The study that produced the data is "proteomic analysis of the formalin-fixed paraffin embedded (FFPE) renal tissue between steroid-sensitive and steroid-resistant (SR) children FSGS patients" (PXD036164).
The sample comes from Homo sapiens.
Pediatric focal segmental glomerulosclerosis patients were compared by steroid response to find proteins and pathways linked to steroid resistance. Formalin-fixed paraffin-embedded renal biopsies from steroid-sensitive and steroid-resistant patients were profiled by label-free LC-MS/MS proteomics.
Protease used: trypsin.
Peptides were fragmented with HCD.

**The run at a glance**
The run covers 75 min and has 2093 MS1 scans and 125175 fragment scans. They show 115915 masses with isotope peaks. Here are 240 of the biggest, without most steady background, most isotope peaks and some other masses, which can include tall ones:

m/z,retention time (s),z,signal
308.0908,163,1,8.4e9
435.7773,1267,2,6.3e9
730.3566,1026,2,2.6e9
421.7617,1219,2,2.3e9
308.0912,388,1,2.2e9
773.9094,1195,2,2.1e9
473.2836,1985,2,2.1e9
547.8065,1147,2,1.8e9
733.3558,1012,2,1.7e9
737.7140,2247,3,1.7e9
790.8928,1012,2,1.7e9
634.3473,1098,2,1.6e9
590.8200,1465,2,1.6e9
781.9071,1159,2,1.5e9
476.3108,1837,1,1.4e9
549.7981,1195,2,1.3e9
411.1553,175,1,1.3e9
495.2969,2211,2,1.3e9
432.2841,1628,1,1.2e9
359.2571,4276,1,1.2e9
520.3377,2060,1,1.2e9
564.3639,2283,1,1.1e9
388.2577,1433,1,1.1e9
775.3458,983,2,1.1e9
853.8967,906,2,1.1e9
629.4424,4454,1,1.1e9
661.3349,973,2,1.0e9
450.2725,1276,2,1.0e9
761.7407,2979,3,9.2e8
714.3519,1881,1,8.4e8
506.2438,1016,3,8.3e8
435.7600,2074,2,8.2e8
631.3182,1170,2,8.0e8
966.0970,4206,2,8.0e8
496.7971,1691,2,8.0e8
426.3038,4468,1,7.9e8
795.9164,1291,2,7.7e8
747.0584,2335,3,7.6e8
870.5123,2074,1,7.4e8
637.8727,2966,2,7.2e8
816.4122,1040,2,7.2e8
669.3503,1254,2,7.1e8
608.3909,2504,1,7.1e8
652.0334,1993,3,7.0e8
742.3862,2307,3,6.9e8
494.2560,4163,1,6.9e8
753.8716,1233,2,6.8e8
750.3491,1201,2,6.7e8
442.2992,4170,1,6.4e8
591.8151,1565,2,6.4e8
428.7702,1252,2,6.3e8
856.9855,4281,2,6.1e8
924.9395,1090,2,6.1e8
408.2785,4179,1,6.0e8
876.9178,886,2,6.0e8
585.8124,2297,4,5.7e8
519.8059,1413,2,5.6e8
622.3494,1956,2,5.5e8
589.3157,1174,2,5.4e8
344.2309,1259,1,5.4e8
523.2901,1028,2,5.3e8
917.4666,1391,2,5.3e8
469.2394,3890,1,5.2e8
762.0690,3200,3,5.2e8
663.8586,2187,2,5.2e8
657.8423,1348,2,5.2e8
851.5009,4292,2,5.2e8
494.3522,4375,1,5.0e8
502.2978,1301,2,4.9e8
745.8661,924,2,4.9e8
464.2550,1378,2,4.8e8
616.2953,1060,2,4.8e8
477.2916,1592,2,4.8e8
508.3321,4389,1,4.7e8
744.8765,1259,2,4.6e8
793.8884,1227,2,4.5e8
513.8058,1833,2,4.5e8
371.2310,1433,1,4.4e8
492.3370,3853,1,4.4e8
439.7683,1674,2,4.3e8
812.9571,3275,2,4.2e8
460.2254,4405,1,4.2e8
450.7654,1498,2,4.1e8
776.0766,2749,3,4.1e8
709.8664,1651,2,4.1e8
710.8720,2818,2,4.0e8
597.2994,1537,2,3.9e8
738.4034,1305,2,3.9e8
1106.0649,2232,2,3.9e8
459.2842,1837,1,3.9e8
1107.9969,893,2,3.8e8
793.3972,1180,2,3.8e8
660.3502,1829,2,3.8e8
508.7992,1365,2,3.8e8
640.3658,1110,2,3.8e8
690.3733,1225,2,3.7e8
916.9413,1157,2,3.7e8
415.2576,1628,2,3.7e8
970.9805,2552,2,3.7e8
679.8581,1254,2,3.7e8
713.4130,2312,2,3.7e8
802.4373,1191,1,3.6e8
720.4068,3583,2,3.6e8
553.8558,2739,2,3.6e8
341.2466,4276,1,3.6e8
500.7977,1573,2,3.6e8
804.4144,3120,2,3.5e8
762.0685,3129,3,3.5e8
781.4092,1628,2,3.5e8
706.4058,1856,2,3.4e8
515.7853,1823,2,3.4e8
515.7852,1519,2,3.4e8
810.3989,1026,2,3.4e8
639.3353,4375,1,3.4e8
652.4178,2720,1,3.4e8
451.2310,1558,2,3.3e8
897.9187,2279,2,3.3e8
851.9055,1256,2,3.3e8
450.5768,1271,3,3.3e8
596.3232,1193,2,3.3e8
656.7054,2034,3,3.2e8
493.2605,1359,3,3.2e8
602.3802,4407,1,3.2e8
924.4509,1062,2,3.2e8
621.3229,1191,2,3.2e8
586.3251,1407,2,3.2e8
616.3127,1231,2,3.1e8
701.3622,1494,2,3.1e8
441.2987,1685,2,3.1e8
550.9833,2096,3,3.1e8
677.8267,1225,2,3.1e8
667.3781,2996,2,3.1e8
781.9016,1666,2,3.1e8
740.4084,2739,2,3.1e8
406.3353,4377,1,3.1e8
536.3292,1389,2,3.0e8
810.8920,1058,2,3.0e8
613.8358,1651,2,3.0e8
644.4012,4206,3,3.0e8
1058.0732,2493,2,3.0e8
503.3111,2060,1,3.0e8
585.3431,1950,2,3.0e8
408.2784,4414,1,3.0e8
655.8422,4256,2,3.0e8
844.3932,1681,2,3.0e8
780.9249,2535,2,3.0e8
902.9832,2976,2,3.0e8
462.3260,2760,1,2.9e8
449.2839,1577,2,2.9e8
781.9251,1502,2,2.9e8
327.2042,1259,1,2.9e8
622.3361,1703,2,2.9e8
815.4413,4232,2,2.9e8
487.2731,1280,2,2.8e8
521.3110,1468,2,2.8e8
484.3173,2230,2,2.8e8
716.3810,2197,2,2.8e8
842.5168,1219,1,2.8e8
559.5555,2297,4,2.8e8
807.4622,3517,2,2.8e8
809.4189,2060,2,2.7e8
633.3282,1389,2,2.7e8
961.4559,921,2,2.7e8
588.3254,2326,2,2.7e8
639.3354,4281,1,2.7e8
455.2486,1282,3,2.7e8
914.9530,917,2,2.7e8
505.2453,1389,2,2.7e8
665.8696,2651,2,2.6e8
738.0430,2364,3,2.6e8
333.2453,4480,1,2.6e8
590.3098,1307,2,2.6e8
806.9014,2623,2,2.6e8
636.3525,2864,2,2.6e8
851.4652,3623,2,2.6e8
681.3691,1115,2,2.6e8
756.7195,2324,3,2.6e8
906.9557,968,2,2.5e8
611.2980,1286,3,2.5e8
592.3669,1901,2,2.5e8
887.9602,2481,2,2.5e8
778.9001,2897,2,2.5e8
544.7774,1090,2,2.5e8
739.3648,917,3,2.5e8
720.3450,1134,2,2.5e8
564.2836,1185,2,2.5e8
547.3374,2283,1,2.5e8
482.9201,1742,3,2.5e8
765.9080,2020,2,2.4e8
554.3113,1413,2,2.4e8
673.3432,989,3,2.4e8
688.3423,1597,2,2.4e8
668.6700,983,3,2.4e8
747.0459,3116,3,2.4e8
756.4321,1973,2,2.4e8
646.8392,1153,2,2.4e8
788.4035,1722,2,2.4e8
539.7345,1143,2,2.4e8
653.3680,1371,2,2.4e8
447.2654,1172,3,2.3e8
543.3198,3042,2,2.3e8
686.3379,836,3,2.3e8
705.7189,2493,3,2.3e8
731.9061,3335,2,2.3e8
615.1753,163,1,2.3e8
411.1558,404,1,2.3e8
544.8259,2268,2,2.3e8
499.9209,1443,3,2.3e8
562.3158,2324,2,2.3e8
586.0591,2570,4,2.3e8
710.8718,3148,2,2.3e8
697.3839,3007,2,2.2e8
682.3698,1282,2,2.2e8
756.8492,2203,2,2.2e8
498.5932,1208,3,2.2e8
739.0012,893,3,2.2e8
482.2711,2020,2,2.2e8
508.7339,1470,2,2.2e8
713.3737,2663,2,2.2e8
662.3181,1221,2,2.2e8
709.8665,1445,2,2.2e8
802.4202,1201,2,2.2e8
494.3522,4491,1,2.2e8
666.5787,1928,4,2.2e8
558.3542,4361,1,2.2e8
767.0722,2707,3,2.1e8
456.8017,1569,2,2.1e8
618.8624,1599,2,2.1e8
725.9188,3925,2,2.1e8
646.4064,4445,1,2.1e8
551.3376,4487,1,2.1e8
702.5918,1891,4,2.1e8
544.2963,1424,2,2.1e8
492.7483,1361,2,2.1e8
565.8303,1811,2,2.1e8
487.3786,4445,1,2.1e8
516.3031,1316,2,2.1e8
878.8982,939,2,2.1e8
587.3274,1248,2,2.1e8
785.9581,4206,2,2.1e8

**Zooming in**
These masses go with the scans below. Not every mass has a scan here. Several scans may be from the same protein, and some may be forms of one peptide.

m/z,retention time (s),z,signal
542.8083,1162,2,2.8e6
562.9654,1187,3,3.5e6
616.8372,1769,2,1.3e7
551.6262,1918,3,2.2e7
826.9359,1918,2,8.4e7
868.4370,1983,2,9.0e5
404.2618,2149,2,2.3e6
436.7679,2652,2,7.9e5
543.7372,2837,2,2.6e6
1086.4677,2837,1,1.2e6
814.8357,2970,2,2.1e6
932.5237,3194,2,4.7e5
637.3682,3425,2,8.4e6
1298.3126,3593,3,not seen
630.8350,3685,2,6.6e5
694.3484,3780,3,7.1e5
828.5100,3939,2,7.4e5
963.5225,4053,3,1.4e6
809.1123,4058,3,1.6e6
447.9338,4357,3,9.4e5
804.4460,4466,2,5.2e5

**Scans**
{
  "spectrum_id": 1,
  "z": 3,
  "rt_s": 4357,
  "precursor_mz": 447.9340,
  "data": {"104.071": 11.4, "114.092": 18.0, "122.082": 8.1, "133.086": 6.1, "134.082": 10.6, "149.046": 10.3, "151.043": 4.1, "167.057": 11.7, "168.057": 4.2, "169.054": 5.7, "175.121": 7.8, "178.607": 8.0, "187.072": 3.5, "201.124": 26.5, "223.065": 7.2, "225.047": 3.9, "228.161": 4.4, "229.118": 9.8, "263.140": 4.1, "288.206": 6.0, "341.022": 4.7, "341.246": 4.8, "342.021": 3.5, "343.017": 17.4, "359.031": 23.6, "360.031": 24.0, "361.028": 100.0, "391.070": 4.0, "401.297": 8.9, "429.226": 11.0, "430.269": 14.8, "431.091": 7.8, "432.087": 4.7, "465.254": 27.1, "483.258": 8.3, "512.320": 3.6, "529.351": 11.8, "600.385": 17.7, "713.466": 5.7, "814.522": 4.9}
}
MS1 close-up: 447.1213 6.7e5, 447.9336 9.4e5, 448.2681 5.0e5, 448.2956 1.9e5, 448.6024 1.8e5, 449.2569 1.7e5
Peak identities:
m/z 175.12: y1 +R
m/z 288.21: y2 +I
m/z 529.35: y4 +QL
m/z 600.39: y5 +A
m/z 713.47: y6 +L
m/z 814.52: y7 +T
m/z 229.12: b2 +DL
m/z 512.32: y4-NH3
m/z 201.12: a2
Sequences that fit: {"DLLGETLAQLIR": "confident, 99%"}

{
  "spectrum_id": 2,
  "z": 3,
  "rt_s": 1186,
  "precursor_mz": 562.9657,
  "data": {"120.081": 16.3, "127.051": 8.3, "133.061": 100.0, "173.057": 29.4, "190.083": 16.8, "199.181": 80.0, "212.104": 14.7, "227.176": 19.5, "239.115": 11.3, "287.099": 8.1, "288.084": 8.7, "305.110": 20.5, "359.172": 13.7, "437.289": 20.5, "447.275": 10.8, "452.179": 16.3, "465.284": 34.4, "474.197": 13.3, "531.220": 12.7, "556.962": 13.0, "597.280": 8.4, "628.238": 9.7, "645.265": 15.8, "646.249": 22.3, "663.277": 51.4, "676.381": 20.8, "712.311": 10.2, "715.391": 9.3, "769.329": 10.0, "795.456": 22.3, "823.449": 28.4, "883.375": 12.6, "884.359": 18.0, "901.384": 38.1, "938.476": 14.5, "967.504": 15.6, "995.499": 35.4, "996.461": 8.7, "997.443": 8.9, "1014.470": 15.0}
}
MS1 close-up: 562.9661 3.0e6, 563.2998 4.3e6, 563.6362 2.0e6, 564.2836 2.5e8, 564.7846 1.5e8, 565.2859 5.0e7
Peak identities: none
Sequences that fit: no peptide assigned

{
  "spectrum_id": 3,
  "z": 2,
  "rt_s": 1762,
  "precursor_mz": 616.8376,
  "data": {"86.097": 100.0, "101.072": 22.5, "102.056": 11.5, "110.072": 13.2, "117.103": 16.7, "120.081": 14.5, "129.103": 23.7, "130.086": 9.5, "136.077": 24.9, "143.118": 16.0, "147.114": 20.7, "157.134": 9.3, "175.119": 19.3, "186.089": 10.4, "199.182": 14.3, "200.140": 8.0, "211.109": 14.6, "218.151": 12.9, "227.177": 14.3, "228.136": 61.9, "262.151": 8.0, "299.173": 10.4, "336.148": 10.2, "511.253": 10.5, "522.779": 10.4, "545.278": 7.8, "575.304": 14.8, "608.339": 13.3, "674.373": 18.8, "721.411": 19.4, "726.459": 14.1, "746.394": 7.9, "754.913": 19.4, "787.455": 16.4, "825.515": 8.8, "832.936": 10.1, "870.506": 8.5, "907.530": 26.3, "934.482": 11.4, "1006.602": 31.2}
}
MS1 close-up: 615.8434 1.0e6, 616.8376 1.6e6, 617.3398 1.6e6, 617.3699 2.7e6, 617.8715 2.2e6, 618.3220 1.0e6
Peak identities:
m/z 147.11: y1 +K
m/z 218.15: y2 +A
m/z 575.30: y5 +EDI
m/z 674.37: y6 +V
m/z 787.46: y7 +L
m/z 934.48: y8 +M(+15.99)
m/z 299.17: b3 +LGQ
m/z 129.10: y1-H2O
m/z 130.09: y1-NH3
m/z 200.14: y2-H2O
m/z 522.78: y9-H2O 2+
m/z 143.12: a2
m/z 86.10: L/I immonium
m/z 101.07: Q immonium
m/z 102.06: E immonium
Sequences that fit: {"LGQM(+15.99)LVEDIAK": "confident, 99%"}

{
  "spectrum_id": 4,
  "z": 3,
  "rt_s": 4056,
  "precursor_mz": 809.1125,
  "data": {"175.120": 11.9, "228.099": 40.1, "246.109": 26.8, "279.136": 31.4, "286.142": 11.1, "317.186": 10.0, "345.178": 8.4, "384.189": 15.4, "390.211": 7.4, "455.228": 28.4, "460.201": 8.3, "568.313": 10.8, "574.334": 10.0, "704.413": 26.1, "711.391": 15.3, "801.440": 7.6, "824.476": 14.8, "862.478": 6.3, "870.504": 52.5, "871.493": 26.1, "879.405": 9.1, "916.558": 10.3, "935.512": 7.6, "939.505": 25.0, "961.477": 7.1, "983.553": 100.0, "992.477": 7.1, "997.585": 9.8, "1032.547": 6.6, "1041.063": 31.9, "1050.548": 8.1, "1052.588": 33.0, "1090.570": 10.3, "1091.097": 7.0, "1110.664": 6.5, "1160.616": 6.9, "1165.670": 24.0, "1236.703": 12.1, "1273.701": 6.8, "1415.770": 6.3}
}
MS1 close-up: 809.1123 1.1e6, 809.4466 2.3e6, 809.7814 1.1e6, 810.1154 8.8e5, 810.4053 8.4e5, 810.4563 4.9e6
Peak identities:
m/z 175.12: y1 +R
m/z 704.41: y6
m/z 916.56: y8 +VL
m/z 1160.62: y10 +ED
m/z 1273.70: y11 +L
m/z 870.50: y15 2+
m/z 983.55: y17 2+ +PE
m/z 1041.06: y18 2+ +D
m/z 246.11: b3 +SSA
m/z 345.18: b4 +V
m/z 460.20: b5 +D
m/z 1032.55: y18-NH3 2+
m/z 228.10: b3-H2O
m/z 992.48: b10-H2O
Sequences that fit: {"SSAVDPEPQVK(+14.02)LEDVLPLAFTR": "unlikely, 35%"}

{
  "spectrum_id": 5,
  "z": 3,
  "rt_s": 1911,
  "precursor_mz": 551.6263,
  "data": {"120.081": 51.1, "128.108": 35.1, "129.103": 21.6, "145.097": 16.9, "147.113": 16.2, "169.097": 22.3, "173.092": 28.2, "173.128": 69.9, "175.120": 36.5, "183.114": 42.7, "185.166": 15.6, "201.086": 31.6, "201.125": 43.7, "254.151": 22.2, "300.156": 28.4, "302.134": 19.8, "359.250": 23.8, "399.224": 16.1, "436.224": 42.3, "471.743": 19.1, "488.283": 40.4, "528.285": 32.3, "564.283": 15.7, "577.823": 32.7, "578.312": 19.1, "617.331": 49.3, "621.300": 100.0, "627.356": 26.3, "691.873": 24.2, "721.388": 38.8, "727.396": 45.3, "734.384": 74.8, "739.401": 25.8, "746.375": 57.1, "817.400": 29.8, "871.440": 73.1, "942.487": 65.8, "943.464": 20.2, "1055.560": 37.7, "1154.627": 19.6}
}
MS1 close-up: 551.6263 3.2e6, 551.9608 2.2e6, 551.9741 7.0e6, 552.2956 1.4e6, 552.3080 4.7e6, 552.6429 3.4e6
Peak identities:
m/z 175.12: y1 +R
m/z 488.28: y4 +EAL
m/z 617.33: y5 +E
m/z 746.38: y6 +E
m/z 817.40: y7 +A
m/z 169.10: b2 +AP
m/z 739.40: b7
m/z 300.16: y5-H2O 2+
m/z 734.38: y13-NH3 2+
m/z 721.39: b7-H2O
Sequences that fit: {"APLQELSPAEEEALR": "confident, 99%"}
Probable co-eluting peptide: VTAEVVLAHLGGGSTSR/3 at m/z 551.97, with b2 201.13, y7 621.30, y9 871.44, y11 1055.56, y12 1154.63

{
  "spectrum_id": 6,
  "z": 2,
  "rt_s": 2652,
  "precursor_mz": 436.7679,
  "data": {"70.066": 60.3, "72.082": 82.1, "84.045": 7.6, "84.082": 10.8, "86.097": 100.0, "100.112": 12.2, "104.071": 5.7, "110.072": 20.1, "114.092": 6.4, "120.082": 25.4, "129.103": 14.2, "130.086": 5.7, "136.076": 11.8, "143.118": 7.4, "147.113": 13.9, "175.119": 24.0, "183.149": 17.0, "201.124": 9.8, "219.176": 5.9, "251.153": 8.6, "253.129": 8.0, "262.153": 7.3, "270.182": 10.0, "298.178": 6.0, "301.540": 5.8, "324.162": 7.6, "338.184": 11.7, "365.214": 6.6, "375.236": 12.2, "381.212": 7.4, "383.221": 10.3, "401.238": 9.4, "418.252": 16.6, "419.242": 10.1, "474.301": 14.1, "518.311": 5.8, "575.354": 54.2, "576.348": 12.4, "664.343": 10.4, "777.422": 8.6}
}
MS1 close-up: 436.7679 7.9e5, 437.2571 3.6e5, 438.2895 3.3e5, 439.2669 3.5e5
Peak identities:
m/z 175.12: y1 +R
m/z 262.15: y2 +S
m/z 375.24: y3 +L
m/z 474.30: y4 +V
m/z 575.35: y5 +T
m/z 298.18: b3 +IPS
m/z 381.21: b4-H2O
m/z 183.15: a2
m/z 270.18: a3
m/z 201.12: internal TV
m/z 401.24: internal STVL
m/z 70.07: P immonium
m/z 72.08: V immonium
m/z 86.10: L/I immonium
Sequences that fit: {"IPSTVLSR": "confident, 99%"}

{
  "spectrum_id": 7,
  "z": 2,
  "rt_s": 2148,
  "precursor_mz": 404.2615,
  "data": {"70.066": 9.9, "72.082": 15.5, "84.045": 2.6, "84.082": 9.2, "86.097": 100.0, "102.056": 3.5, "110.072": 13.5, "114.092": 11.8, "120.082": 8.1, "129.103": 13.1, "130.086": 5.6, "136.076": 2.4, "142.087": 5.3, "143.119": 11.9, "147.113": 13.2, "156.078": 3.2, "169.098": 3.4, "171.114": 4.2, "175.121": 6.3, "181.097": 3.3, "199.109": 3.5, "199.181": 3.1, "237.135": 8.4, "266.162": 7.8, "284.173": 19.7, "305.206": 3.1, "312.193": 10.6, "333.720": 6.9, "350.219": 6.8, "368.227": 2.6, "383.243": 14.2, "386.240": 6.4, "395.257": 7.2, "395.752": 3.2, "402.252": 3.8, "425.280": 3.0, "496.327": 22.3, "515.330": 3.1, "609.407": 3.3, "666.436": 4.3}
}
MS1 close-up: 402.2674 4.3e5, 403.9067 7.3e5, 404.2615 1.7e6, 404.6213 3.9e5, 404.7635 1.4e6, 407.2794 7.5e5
Peak identities:
m/z 147.11: y1 +K
m/z 284.17: y2 +H
m/z 383.24: y3 +V
m/z 496.33: y4 +I
m/z 609.41: y5 +L
m/z 305.21: y5 2+
m/z 666.44: y6 +G
m/z 333.72: y6 2+
m/z 142.09: b1 +(+27.99)-I
m/z 199.11: b2 +G
m/z 312.19: b3 +L
m/z 425.28: b4 +I
m/z 129.10: y1-H2O
m/z 130.09: y1-NH3
m/z 266.16: y2-H2O
m/z 181.10: b2-H2O
m/z 114.09: a1
m/z 171.11: a2
m/z 395.26: parent-H2O 2+
m/z 395.75: parent-NH3 2+
m/z 237.14: internal VH
m/z 350.22: internal IVH
m/z 72.08: V immonium
m/z 84.08: K-NH3 immonium
m/z 86.10: L/I immonium
m/z 110.07: H immonium
Sequences that fit: {"(+27.99)-IGLIVHK": "probable, 85%"}

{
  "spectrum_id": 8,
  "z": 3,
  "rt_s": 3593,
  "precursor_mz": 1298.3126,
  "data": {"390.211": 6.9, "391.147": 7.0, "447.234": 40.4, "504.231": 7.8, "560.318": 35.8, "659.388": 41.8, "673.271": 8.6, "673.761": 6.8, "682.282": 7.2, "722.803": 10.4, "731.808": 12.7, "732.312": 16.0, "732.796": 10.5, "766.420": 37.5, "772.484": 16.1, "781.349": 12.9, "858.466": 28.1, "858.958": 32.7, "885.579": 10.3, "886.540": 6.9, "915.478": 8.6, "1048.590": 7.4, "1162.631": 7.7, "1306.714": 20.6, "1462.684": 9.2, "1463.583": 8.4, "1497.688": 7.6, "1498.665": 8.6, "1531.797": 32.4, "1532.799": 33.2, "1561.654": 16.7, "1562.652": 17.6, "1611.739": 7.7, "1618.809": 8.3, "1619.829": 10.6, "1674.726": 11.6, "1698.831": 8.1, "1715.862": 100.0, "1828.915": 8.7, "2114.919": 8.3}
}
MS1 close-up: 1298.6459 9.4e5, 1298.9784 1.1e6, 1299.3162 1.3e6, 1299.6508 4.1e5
Peak identities:
m/z 390.21: y3 +SQR
m/z 447.23: y4 +G
m/z 560.32: y5 +L
m/z 659.39: y6 +V
m/z 772.48: y7 +I
m/z 1306.71: y12
m/z 766.42: y14 2+ +PQ
m/z 858.47: y16 2+ +PS
m/z 682.28: b12 2+
m/z 731.81: b13 2+ +V
m/z 1561.65: b14 +V
m/z 781.35: b14 2+
m/z 673.27: b12-H2O 2+
m/z 722.80: b13-H2O 2+
m/z 1497.69: b14-CH4SO
m/z 391.15: internal TSSD
m/z 732.31: b13 2+ M+1
m/z 1562.65: b14 M+1
Sequences that fit: {"VMDM(+31.99)LHSM(+15.99)GPDTVVITSSDLPSPQGSNYLIVLGSQR": "unlikely, 15%", "VM(+31.99)DMLHSM(+15.99)GPDTVVITSSDLPSPQGSNYLIVLGSQR": "unlikely, 10%", "VM(+31.99)DM(+15.99)LHSMGPDTVVITSSDLPSPQGSNYLIVLGSQR": "unlikely, 10%"}

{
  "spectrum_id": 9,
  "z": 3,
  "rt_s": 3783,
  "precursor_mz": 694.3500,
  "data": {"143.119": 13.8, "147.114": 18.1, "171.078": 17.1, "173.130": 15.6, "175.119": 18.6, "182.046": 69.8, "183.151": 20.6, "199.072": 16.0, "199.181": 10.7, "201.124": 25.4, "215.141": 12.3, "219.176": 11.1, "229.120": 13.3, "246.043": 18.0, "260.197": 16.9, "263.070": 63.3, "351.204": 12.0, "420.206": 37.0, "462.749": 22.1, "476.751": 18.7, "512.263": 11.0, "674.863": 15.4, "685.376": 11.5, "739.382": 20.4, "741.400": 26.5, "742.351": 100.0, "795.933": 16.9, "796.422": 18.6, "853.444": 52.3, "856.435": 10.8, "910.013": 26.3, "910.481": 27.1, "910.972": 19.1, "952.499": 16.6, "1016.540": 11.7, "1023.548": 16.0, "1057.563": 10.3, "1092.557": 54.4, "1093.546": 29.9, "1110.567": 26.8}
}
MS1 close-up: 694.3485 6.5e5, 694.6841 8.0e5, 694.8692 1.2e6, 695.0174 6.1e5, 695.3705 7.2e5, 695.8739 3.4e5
Peak identities:
m/z 147.11: y1 +K
m/z 260.20: y2 +L
m/z 674.86: y11 2+
m/z 739.38: y12 2+ +E
m/z 795.93: y13 2+ +L
m/z 853.44: y14 2+ +D
m/z 263.07: b2 +DM(+15.99)
m/z 199.07: b2-CH4SO
Sequences that fit: {"DM(+15.99)IDLEANFEK(+14.02)IENELK": "unlikely, 20%", "DM(+15.99)IDLEANFE(+14.02)KIENELK": "unlikely, 5%", "DM(+15.99)IDLEANFEKIE(+14.02)NELK": "unlikely, 5%", "DM(+15.99)IDLEANFEKIENE(+14.02)LK": "unlikely, 5%"}

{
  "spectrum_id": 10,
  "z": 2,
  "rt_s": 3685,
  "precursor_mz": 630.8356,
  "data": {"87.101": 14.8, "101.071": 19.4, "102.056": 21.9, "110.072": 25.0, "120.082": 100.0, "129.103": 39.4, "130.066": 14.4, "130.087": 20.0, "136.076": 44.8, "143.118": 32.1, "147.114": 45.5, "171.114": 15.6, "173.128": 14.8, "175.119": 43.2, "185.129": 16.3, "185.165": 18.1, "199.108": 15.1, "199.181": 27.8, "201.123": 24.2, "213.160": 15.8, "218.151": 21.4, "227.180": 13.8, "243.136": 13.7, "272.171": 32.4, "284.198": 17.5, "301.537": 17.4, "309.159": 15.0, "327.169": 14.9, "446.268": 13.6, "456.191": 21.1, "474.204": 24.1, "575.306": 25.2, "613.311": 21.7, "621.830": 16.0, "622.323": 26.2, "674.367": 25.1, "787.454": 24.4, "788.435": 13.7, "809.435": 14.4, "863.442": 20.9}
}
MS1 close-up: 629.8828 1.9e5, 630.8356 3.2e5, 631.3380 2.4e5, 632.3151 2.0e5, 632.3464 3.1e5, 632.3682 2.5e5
Relative to scan 3, this peptide measures about 28.00 Da heavier. Shared peaks include that scan's y1, y2, y5, y6 and y7. Moved by the same mass: that scan's b3 to 327.17.
Peak identities:
m/z 147.11: y1 +K
m/z 218.15: y2 +A
m/z 446.27: y4 +DI
m/z 575.31: y5 +E
m/z 674.37: y6 +V
m/z 787.45: y7 +L
m/z 199.11: b2 +(+27.99)-LG
m/z 327.17: b3 +Q
m/z 474.20: b4 +M(+15.99)
m/z 129.10: y1-H2O
m/z 130.09: y1-NH3
m/z 201.12: y2-NH3
m/z 309.16: b3-H2O
m/z 456.19: b4-H2O
m/z 171.11: a2
m/z 621.83: parent-H2O 2+
m/z 622.32: parent-NH3 2+
m/z 101.07: Q immonium
m/z 102.06: E immonium
Sequences that fit: {"(+27.99)-LGQM(+15.99)LVEDIAK": "probable, 85%"}

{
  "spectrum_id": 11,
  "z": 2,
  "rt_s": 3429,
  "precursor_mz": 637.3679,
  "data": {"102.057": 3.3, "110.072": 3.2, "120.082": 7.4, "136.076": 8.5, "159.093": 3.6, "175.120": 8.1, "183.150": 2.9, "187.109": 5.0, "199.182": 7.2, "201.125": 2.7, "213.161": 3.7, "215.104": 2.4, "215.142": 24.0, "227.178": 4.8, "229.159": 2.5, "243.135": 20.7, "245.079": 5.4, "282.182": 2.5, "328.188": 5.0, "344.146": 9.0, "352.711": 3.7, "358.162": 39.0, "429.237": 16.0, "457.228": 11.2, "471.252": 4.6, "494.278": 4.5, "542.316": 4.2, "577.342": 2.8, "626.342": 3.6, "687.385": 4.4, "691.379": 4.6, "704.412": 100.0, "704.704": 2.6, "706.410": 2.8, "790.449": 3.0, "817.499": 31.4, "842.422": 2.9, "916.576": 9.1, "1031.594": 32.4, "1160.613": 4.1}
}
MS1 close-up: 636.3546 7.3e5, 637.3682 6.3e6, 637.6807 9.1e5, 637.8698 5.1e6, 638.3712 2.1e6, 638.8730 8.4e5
Peak identities:
m/z 175.12: y1 +R
m/z 494.28: y4 +AFT
m/z 704.41: y6 +PL
m/z 352.71: y6 2+
m/z 817.50: y7 +L
m/z 916.58: y8 +V
m/z 1031.59: y9 +D
m/z 243.14: b2 +LE
m/z 358.16: b3 +D
m/z 457.23: b4 +V
m/z 687.39: y6-NH3
m/z 215.14: a2
m/z 429.24: a4
m/z 187.11: internal DV-CO
m/z 213.16: internal VL
m/z 215.10: internal DV
m/z 245.08: internal ED
m/z 282.18: internal PLA
m/z 328.19: internal DVL
m/z 344.15: internal EDV
m/z 102.06: E immonium
m/z 120.08: F immonium
Sequences that fit: {"LEDVLPLAFTR": "confident, 99%"}

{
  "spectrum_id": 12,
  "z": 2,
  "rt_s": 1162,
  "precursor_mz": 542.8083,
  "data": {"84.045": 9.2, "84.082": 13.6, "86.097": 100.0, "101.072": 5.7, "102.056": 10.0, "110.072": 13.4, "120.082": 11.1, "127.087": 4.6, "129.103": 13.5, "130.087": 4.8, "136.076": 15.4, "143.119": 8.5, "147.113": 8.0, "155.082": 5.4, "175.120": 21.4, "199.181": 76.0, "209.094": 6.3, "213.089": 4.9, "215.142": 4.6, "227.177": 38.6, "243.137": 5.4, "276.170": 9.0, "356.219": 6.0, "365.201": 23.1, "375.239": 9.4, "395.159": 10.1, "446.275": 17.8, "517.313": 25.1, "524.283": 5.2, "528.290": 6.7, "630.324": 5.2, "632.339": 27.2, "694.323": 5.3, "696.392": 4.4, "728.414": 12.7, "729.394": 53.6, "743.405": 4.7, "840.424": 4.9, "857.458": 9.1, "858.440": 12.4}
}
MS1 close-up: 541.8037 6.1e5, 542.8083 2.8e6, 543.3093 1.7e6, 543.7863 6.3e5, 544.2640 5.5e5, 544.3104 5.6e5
Peak identities:
m/z 175.12: y1 +R
m/z 276.17: y2 +T
m/z 375.24: y3 +V
m/z 446.28: y4 +A
m/z 517.31: y5 +A
m/z 632.34: y6 +N(+0.98)
m/z 729.39: y7 +P
m/z 365.20: y7 2+
m/z 858.44: y8 +E
m/z 227.18: b2 +LI
m/z 356.22: b3 +E
m/z 840.42: y8-H2O
m/z 199.18: a2
m/z 213.09: internal PN(+0.98)
m/z 215.14: internal IE-CO
m/z 243.14: internal IE
m/z 84.05: E-H2O immonium
m/z 86.10: L/I immonium
m/z 102.06: E immonium
Sequences that fit: {"LIEPN(+0.98)AAVTR": "confident, 99%"}

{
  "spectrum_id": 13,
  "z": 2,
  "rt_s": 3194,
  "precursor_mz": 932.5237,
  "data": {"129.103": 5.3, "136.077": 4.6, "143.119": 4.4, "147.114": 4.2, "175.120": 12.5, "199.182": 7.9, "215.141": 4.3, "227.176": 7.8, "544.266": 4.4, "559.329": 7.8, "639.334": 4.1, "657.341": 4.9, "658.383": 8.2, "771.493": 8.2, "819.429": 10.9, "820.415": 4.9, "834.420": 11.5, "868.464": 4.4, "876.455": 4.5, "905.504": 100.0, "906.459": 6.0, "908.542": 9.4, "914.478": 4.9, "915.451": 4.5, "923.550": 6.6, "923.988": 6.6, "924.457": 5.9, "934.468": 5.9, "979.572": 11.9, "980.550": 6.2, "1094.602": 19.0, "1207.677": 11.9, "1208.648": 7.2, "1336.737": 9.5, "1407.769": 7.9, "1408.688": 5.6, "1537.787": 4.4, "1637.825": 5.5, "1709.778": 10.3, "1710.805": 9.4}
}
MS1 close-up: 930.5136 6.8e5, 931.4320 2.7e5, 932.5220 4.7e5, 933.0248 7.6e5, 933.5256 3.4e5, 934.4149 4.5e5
Peak identities:
m/z 175.12: y1 +R
m/z 559.33: y5
m/z 658.38: y6 +V
m/z 908.54: y8 +HL
m/z 979.57: y9 +A
m/z 1094.60: y10 +D
m/z 1207.68: y11 +I
m/z 1336.74: y12 +E
m/z 1407.77: y13 +A
m/z 1637.83: y15 +TE
m/z 819.43: y15 2+
m/z 227.18: b2 +IL
m/z 657.34: b6
m/z 639.33: b6-H2O
m/z 199.18: a2
m/z 923.99: parent-NH3 2+
Sequences that fit: {"ILTEAEIDAHLVALAER": "confident, 99%"}

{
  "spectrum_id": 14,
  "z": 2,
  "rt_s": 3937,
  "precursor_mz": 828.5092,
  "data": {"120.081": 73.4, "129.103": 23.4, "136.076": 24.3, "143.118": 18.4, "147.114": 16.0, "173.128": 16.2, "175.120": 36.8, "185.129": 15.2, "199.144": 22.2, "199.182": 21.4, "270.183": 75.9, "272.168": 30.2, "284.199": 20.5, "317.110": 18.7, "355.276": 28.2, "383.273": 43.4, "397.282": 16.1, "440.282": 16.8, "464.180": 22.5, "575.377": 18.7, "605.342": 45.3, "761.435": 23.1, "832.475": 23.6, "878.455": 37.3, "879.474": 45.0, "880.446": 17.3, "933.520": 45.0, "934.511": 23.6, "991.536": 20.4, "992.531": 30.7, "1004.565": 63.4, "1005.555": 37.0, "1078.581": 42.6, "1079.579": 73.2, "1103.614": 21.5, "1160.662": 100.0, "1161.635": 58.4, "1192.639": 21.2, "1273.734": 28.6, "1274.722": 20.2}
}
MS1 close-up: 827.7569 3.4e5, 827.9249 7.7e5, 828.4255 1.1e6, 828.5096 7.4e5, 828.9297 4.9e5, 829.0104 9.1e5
Peak identities: none
Sequences that fit: unassigned

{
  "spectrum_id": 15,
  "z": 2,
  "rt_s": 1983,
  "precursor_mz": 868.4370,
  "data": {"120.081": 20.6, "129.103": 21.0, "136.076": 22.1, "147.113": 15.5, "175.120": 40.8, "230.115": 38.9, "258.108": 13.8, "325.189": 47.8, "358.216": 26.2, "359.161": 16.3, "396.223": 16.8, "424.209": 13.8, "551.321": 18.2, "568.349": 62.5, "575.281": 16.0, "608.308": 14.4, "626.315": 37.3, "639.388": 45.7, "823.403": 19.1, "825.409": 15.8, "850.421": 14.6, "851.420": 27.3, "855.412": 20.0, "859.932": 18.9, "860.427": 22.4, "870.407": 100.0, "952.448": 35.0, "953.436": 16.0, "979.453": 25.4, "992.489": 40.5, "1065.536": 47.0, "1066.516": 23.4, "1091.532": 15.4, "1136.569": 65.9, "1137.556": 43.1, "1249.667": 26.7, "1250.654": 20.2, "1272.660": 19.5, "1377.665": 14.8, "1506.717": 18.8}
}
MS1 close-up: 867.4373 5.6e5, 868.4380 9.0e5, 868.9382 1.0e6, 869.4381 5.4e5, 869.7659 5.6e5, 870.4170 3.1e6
Peak identities:
m/z 175.12: y1 +R
m/z 823.40: y7
m/z 952.45: y8 +E
m/z 1065.54: y9 +L
m/z 1136.57: y10 +A
m/z 1249.67: y11 +L
m/z 230.12: b2 +TQ
m/z 359.16: b3 +E
m/z 859.93: parent-NH3 2+
m/z 860.43: parent-NH3 2+ M+1
Sequences that fit: {"TQEQLALEM(+31.99)AELTAR": "probable, 85%"}

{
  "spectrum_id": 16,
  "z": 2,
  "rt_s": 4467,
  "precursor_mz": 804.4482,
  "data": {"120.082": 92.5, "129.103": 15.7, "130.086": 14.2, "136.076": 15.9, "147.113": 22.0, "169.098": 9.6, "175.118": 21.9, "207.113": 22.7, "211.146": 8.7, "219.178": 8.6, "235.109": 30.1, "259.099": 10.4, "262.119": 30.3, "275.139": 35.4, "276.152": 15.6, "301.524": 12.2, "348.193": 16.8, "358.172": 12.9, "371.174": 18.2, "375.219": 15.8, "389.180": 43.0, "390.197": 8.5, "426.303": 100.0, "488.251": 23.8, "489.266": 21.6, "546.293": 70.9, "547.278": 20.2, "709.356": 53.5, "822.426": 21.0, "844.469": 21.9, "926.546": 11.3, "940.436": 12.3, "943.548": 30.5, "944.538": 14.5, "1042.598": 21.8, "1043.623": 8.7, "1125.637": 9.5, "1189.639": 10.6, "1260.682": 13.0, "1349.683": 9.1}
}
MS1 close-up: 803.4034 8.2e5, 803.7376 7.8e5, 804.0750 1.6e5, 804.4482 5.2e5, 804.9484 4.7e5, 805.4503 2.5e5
Peak identities:
m/z 147.11: y1 +K
m/z 844.47: y7
m/z 943.55: y8 +V
m/z 1042.60: y9 +V
m/z 1189.64: y10 +M(+15.99)
m/z 1260.68: y11 +A
m/z 235.11: b2 +SF
m/z 348.19: b3 +L
m/z 129.10: y1-H2O
m/z 130.09: y1-NH3
m/z 207.11: a2
m/z 120.08: F immonium
Sequences that fit: {"SFLAM(+15.99)VVDIVQELK": "confident, 99%"}

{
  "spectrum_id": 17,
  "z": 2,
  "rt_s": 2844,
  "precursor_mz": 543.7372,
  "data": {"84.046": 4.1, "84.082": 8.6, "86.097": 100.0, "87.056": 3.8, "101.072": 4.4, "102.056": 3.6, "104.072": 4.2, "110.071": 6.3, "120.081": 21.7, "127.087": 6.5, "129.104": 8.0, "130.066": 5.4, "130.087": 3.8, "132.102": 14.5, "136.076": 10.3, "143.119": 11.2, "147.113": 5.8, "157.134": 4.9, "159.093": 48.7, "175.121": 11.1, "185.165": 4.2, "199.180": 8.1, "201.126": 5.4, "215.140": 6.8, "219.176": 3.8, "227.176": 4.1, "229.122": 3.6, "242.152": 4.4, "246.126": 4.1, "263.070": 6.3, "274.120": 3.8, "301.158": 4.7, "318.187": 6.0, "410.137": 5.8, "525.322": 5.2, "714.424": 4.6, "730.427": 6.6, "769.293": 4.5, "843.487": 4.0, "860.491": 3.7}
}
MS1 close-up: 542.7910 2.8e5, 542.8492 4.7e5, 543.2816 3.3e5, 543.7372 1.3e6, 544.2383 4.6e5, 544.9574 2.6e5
Peak identities:
m/z 132.10: y1 +L
m/z 318.19: y2 +W
m/z 263.07: b2 +M(+15.99)D
m/z 410.14: b3 +F
m/z 769.29: b7
m/z 86.10: L/I immonium
m/z 87.06: N immonium
m/z 120.08: F immonium
m/z 159.09: W immonium
Sequences that fit: {"M(+15.99)DFTSNGWL": "probable, 95%"}

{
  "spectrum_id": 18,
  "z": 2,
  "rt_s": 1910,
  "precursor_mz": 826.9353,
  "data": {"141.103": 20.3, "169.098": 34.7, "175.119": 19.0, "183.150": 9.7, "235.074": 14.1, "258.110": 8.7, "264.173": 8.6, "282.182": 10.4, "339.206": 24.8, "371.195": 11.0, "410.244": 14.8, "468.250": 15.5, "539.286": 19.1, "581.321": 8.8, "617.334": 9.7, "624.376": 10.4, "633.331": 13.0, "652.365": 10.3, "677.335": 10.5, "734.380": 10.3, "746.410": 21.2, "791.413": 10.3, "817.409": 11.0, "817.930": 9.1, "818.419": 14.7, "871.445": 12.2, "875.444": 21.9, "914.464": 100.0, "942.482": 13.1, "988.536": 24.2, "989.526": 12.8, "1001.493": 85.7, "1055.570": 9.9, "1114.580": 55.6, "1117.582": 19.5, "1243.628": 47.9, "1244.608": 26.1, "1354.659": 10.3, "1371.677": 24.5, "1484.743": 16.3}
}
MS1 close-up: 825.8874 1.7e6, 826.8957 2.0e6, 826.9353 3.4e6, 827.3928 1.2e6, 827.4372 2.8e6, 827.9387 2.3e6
Same neutral mass as scan 5, at another charge and at about the same time. Recurring here: that scan's b2, y1, y5 and y7.
Peak identities:
m/z 175.12: y1 +R
m/z 617.33: y5
m/z 817.41: y7 +AE
m/z 914.46: y8 +P
m/z 1001.49: y9 +S
m/z 1114.58: y10 +L
m/z 1243.63: y11 +E
m/z 1371.68: y12 +Q
m/z 791.41: y14 2+ +PL
m/z 169.10: b2 +AP
m/z 282.18: b3 +L
m/z 410.24: b4 +Q
m/z 539.29: b5 +E
m/z 652.37: b6 +L
m/z 1354.66: y12-NH3
m/z 677.34: y12-H2O 2+
m/z 734.38: y13-NH3 2+
m/z 264.17: b3-H2O
m/z 141.10: a2
m/z 624.38: a6
m/z 817.93: parent-H2O 2+
m/z 818.42: parent-NH3 2+
m/z 258.11: internal QE
m/z 339.21: internal PLQ
m/z 371.20: internal LQE
m/z 468.25: internal PLQE
Sequences that fit: {"APLQELSPAEEEALR": "confident, 99%"}

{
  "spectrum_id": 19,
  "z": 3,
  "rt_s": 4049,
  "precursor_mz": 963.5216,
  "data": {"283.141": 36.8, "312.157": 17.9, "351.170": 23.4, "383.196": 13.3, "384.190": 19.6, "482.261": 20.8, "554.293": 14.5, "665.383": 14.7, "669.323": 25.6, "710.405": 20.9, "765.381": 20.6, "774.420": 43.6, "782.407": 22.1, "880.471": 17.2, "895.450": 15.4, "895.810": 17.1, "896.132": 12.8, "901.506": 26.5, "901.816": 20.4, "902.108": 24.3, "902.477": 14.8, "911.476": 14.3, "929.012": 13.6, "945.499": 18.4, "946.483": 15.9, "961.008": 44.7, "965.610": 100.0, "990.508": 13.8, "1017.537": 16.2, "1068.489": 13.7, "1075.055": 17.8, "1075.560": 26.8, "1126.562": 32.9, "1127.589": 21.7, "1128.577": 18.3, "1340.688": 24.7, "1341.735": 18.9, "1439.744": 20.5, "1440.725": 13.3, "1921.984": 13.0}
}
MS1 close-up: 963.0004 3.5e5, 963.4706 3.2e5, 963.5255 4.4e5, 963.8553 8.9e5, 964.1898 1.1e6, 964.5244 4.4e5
Peak identities:
m/z 351.17: y3 +GM(+15.99)K
m/z 774.42: y7
m/z 911.48: y8 +H
m/z 1126.56: y10 +SQ
m/z 1340.69: y12 +TL
m/z 1439.74: y13 +V
m/z 961.01: y18 2+
m/z 1017.54: y19 2+ +L
m/z 1075.06: y20 2+ +D
m/z 929.01: y18-CH4SO 2+
m/z 482.26: internal PVDAV
m/z 554.29: internal PANTGL
m/z 1075.56: y20 2+ M+1
Sequences that fit: {"SVPANTGLDLPVDAVVTLSQHPNIVGM(+15.99)K": "probable, 85%"}

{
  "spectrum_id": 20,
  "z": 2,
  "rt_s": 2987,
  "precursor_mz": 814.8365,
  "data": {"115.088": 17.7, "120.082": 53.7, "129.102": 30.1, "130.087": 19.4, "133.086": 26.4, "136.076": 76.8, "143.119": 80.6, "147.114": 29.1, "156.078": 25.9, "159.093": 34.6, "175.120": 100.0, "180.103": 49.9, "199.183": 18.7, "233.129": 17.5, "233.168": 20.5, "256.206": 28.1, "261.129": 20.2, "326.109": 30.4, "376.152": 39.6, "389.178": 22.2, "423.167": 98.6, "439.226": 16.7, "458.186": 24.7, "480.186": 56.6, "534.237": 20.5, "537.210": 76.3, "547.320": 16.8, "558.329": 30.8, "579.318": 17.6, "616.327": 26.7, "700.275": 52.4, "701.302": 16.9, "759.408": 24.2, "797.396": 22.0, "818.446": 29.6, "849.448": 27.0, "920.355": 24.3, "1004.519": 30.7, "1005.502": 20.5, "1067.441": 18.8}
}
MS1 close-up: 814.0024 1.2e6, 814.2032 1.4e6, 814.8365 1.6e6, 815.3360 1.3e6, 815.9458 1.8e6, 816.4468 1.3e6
Peak identities:
m/z 175.12: y1 +R
m/z 326.11: y2 +C(+47.98)
m/z 423.17: y3 +P
m/z 480.19: y4 +G
m/z 537.21: y5 +G
m/z 700.28: y6 +Y
m/z 920.36: y8 +GY
m/z 1067.44: y9 +F
m/z 261.13: b2 +IM(+15.99)
m/z 376.15: b3 +D
m/z 233.13: a2
m/z 120.08: F immonium
m/z 136.08: Y immonium
m/z 159.09: W immonium
Sequences that fit: {"IM(+15.99)DWFGYYGGPC(+47.98)R": "probable, 90%"}

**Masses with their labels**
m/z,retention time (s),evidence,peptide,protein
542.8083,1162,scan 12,LIEPN(+0.98)AAVTR,HOGA1
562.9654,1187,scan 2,not assigned,-
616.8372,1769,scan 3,LGQM(+15.99)LVEDIAK,GGT5
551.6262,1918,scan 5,APLQELSPAEEEALR,HOGA1
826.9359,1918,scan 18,APLQELSPAEEEALR,HOGA1
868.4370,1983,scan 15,TQEQLALEM(+31.99)AELTAR,MSN
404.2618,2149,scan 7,(+27.99)-IGLIVHK,HOGA1
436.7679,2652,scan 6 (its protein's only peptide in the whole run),IPSTVLSR,LPAR3 (rests on one peptide)
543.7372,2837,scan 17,M(+15.99)DFTSNGWL,HOGA1
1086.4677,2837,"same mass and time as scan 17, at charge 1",M(+15.99)DFTSNGWL,HOGA1
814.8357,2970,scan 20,IM(+15.99)DWFGYYGGPC(+47.98)R,HOGA1
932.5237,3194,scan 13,ILTEAEIDAHLVALAER,PSMA6
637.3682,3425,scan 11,LEDVLPLAFTR,HP1BP3
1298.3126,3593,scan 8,VMDM(+31.99)LHSM(+15.99)GPDTVVITSSDLPSPQGSNYLIVLGSQR (only a guess),"PDXK, if the peptide is right"
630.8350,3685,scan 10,(+27.99)-LGQM(+15.99)LVEDIAK,GGT5
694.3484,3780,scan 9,DM(+15.99)IDLEANFEK(+14.02)IENELK (only a guess),"ATP6V0A1, if the peptide is right"
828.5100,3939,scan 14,not assigned,-
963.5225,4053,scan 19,SVPANTGLDLPVDAVVTLSQHPNIVGM(+15.99)K,HOGA1
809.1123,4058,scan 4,SSAVDPEPQVK(+14.02)LEDVLPLAFTR (only a guess),"HP1BP3, if the peptide is right"
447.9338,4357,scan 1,DLLGETLAQLIR,GGT5
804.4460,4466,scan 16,SFLAM(+15.99)VVDIVQELK,PDXK

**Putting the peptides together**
- Scans 1, 3 and 10: 2 peptides of Glutathione hydrolase 5 proenzyme (GGT5, P36269). These scans cover residues 240-250 and 351-362 of its 586 residues.
- Scans 5, 7, 12, 17, 18, 19 and 20: 6 peptides of 4-hydroxy-2-oxoglutarate aldolase, mitochondrial (HOGA1, Q86XE5). These scans cover residues 169-196, 205-211, 272-281 and 291-327 of its 327 residues.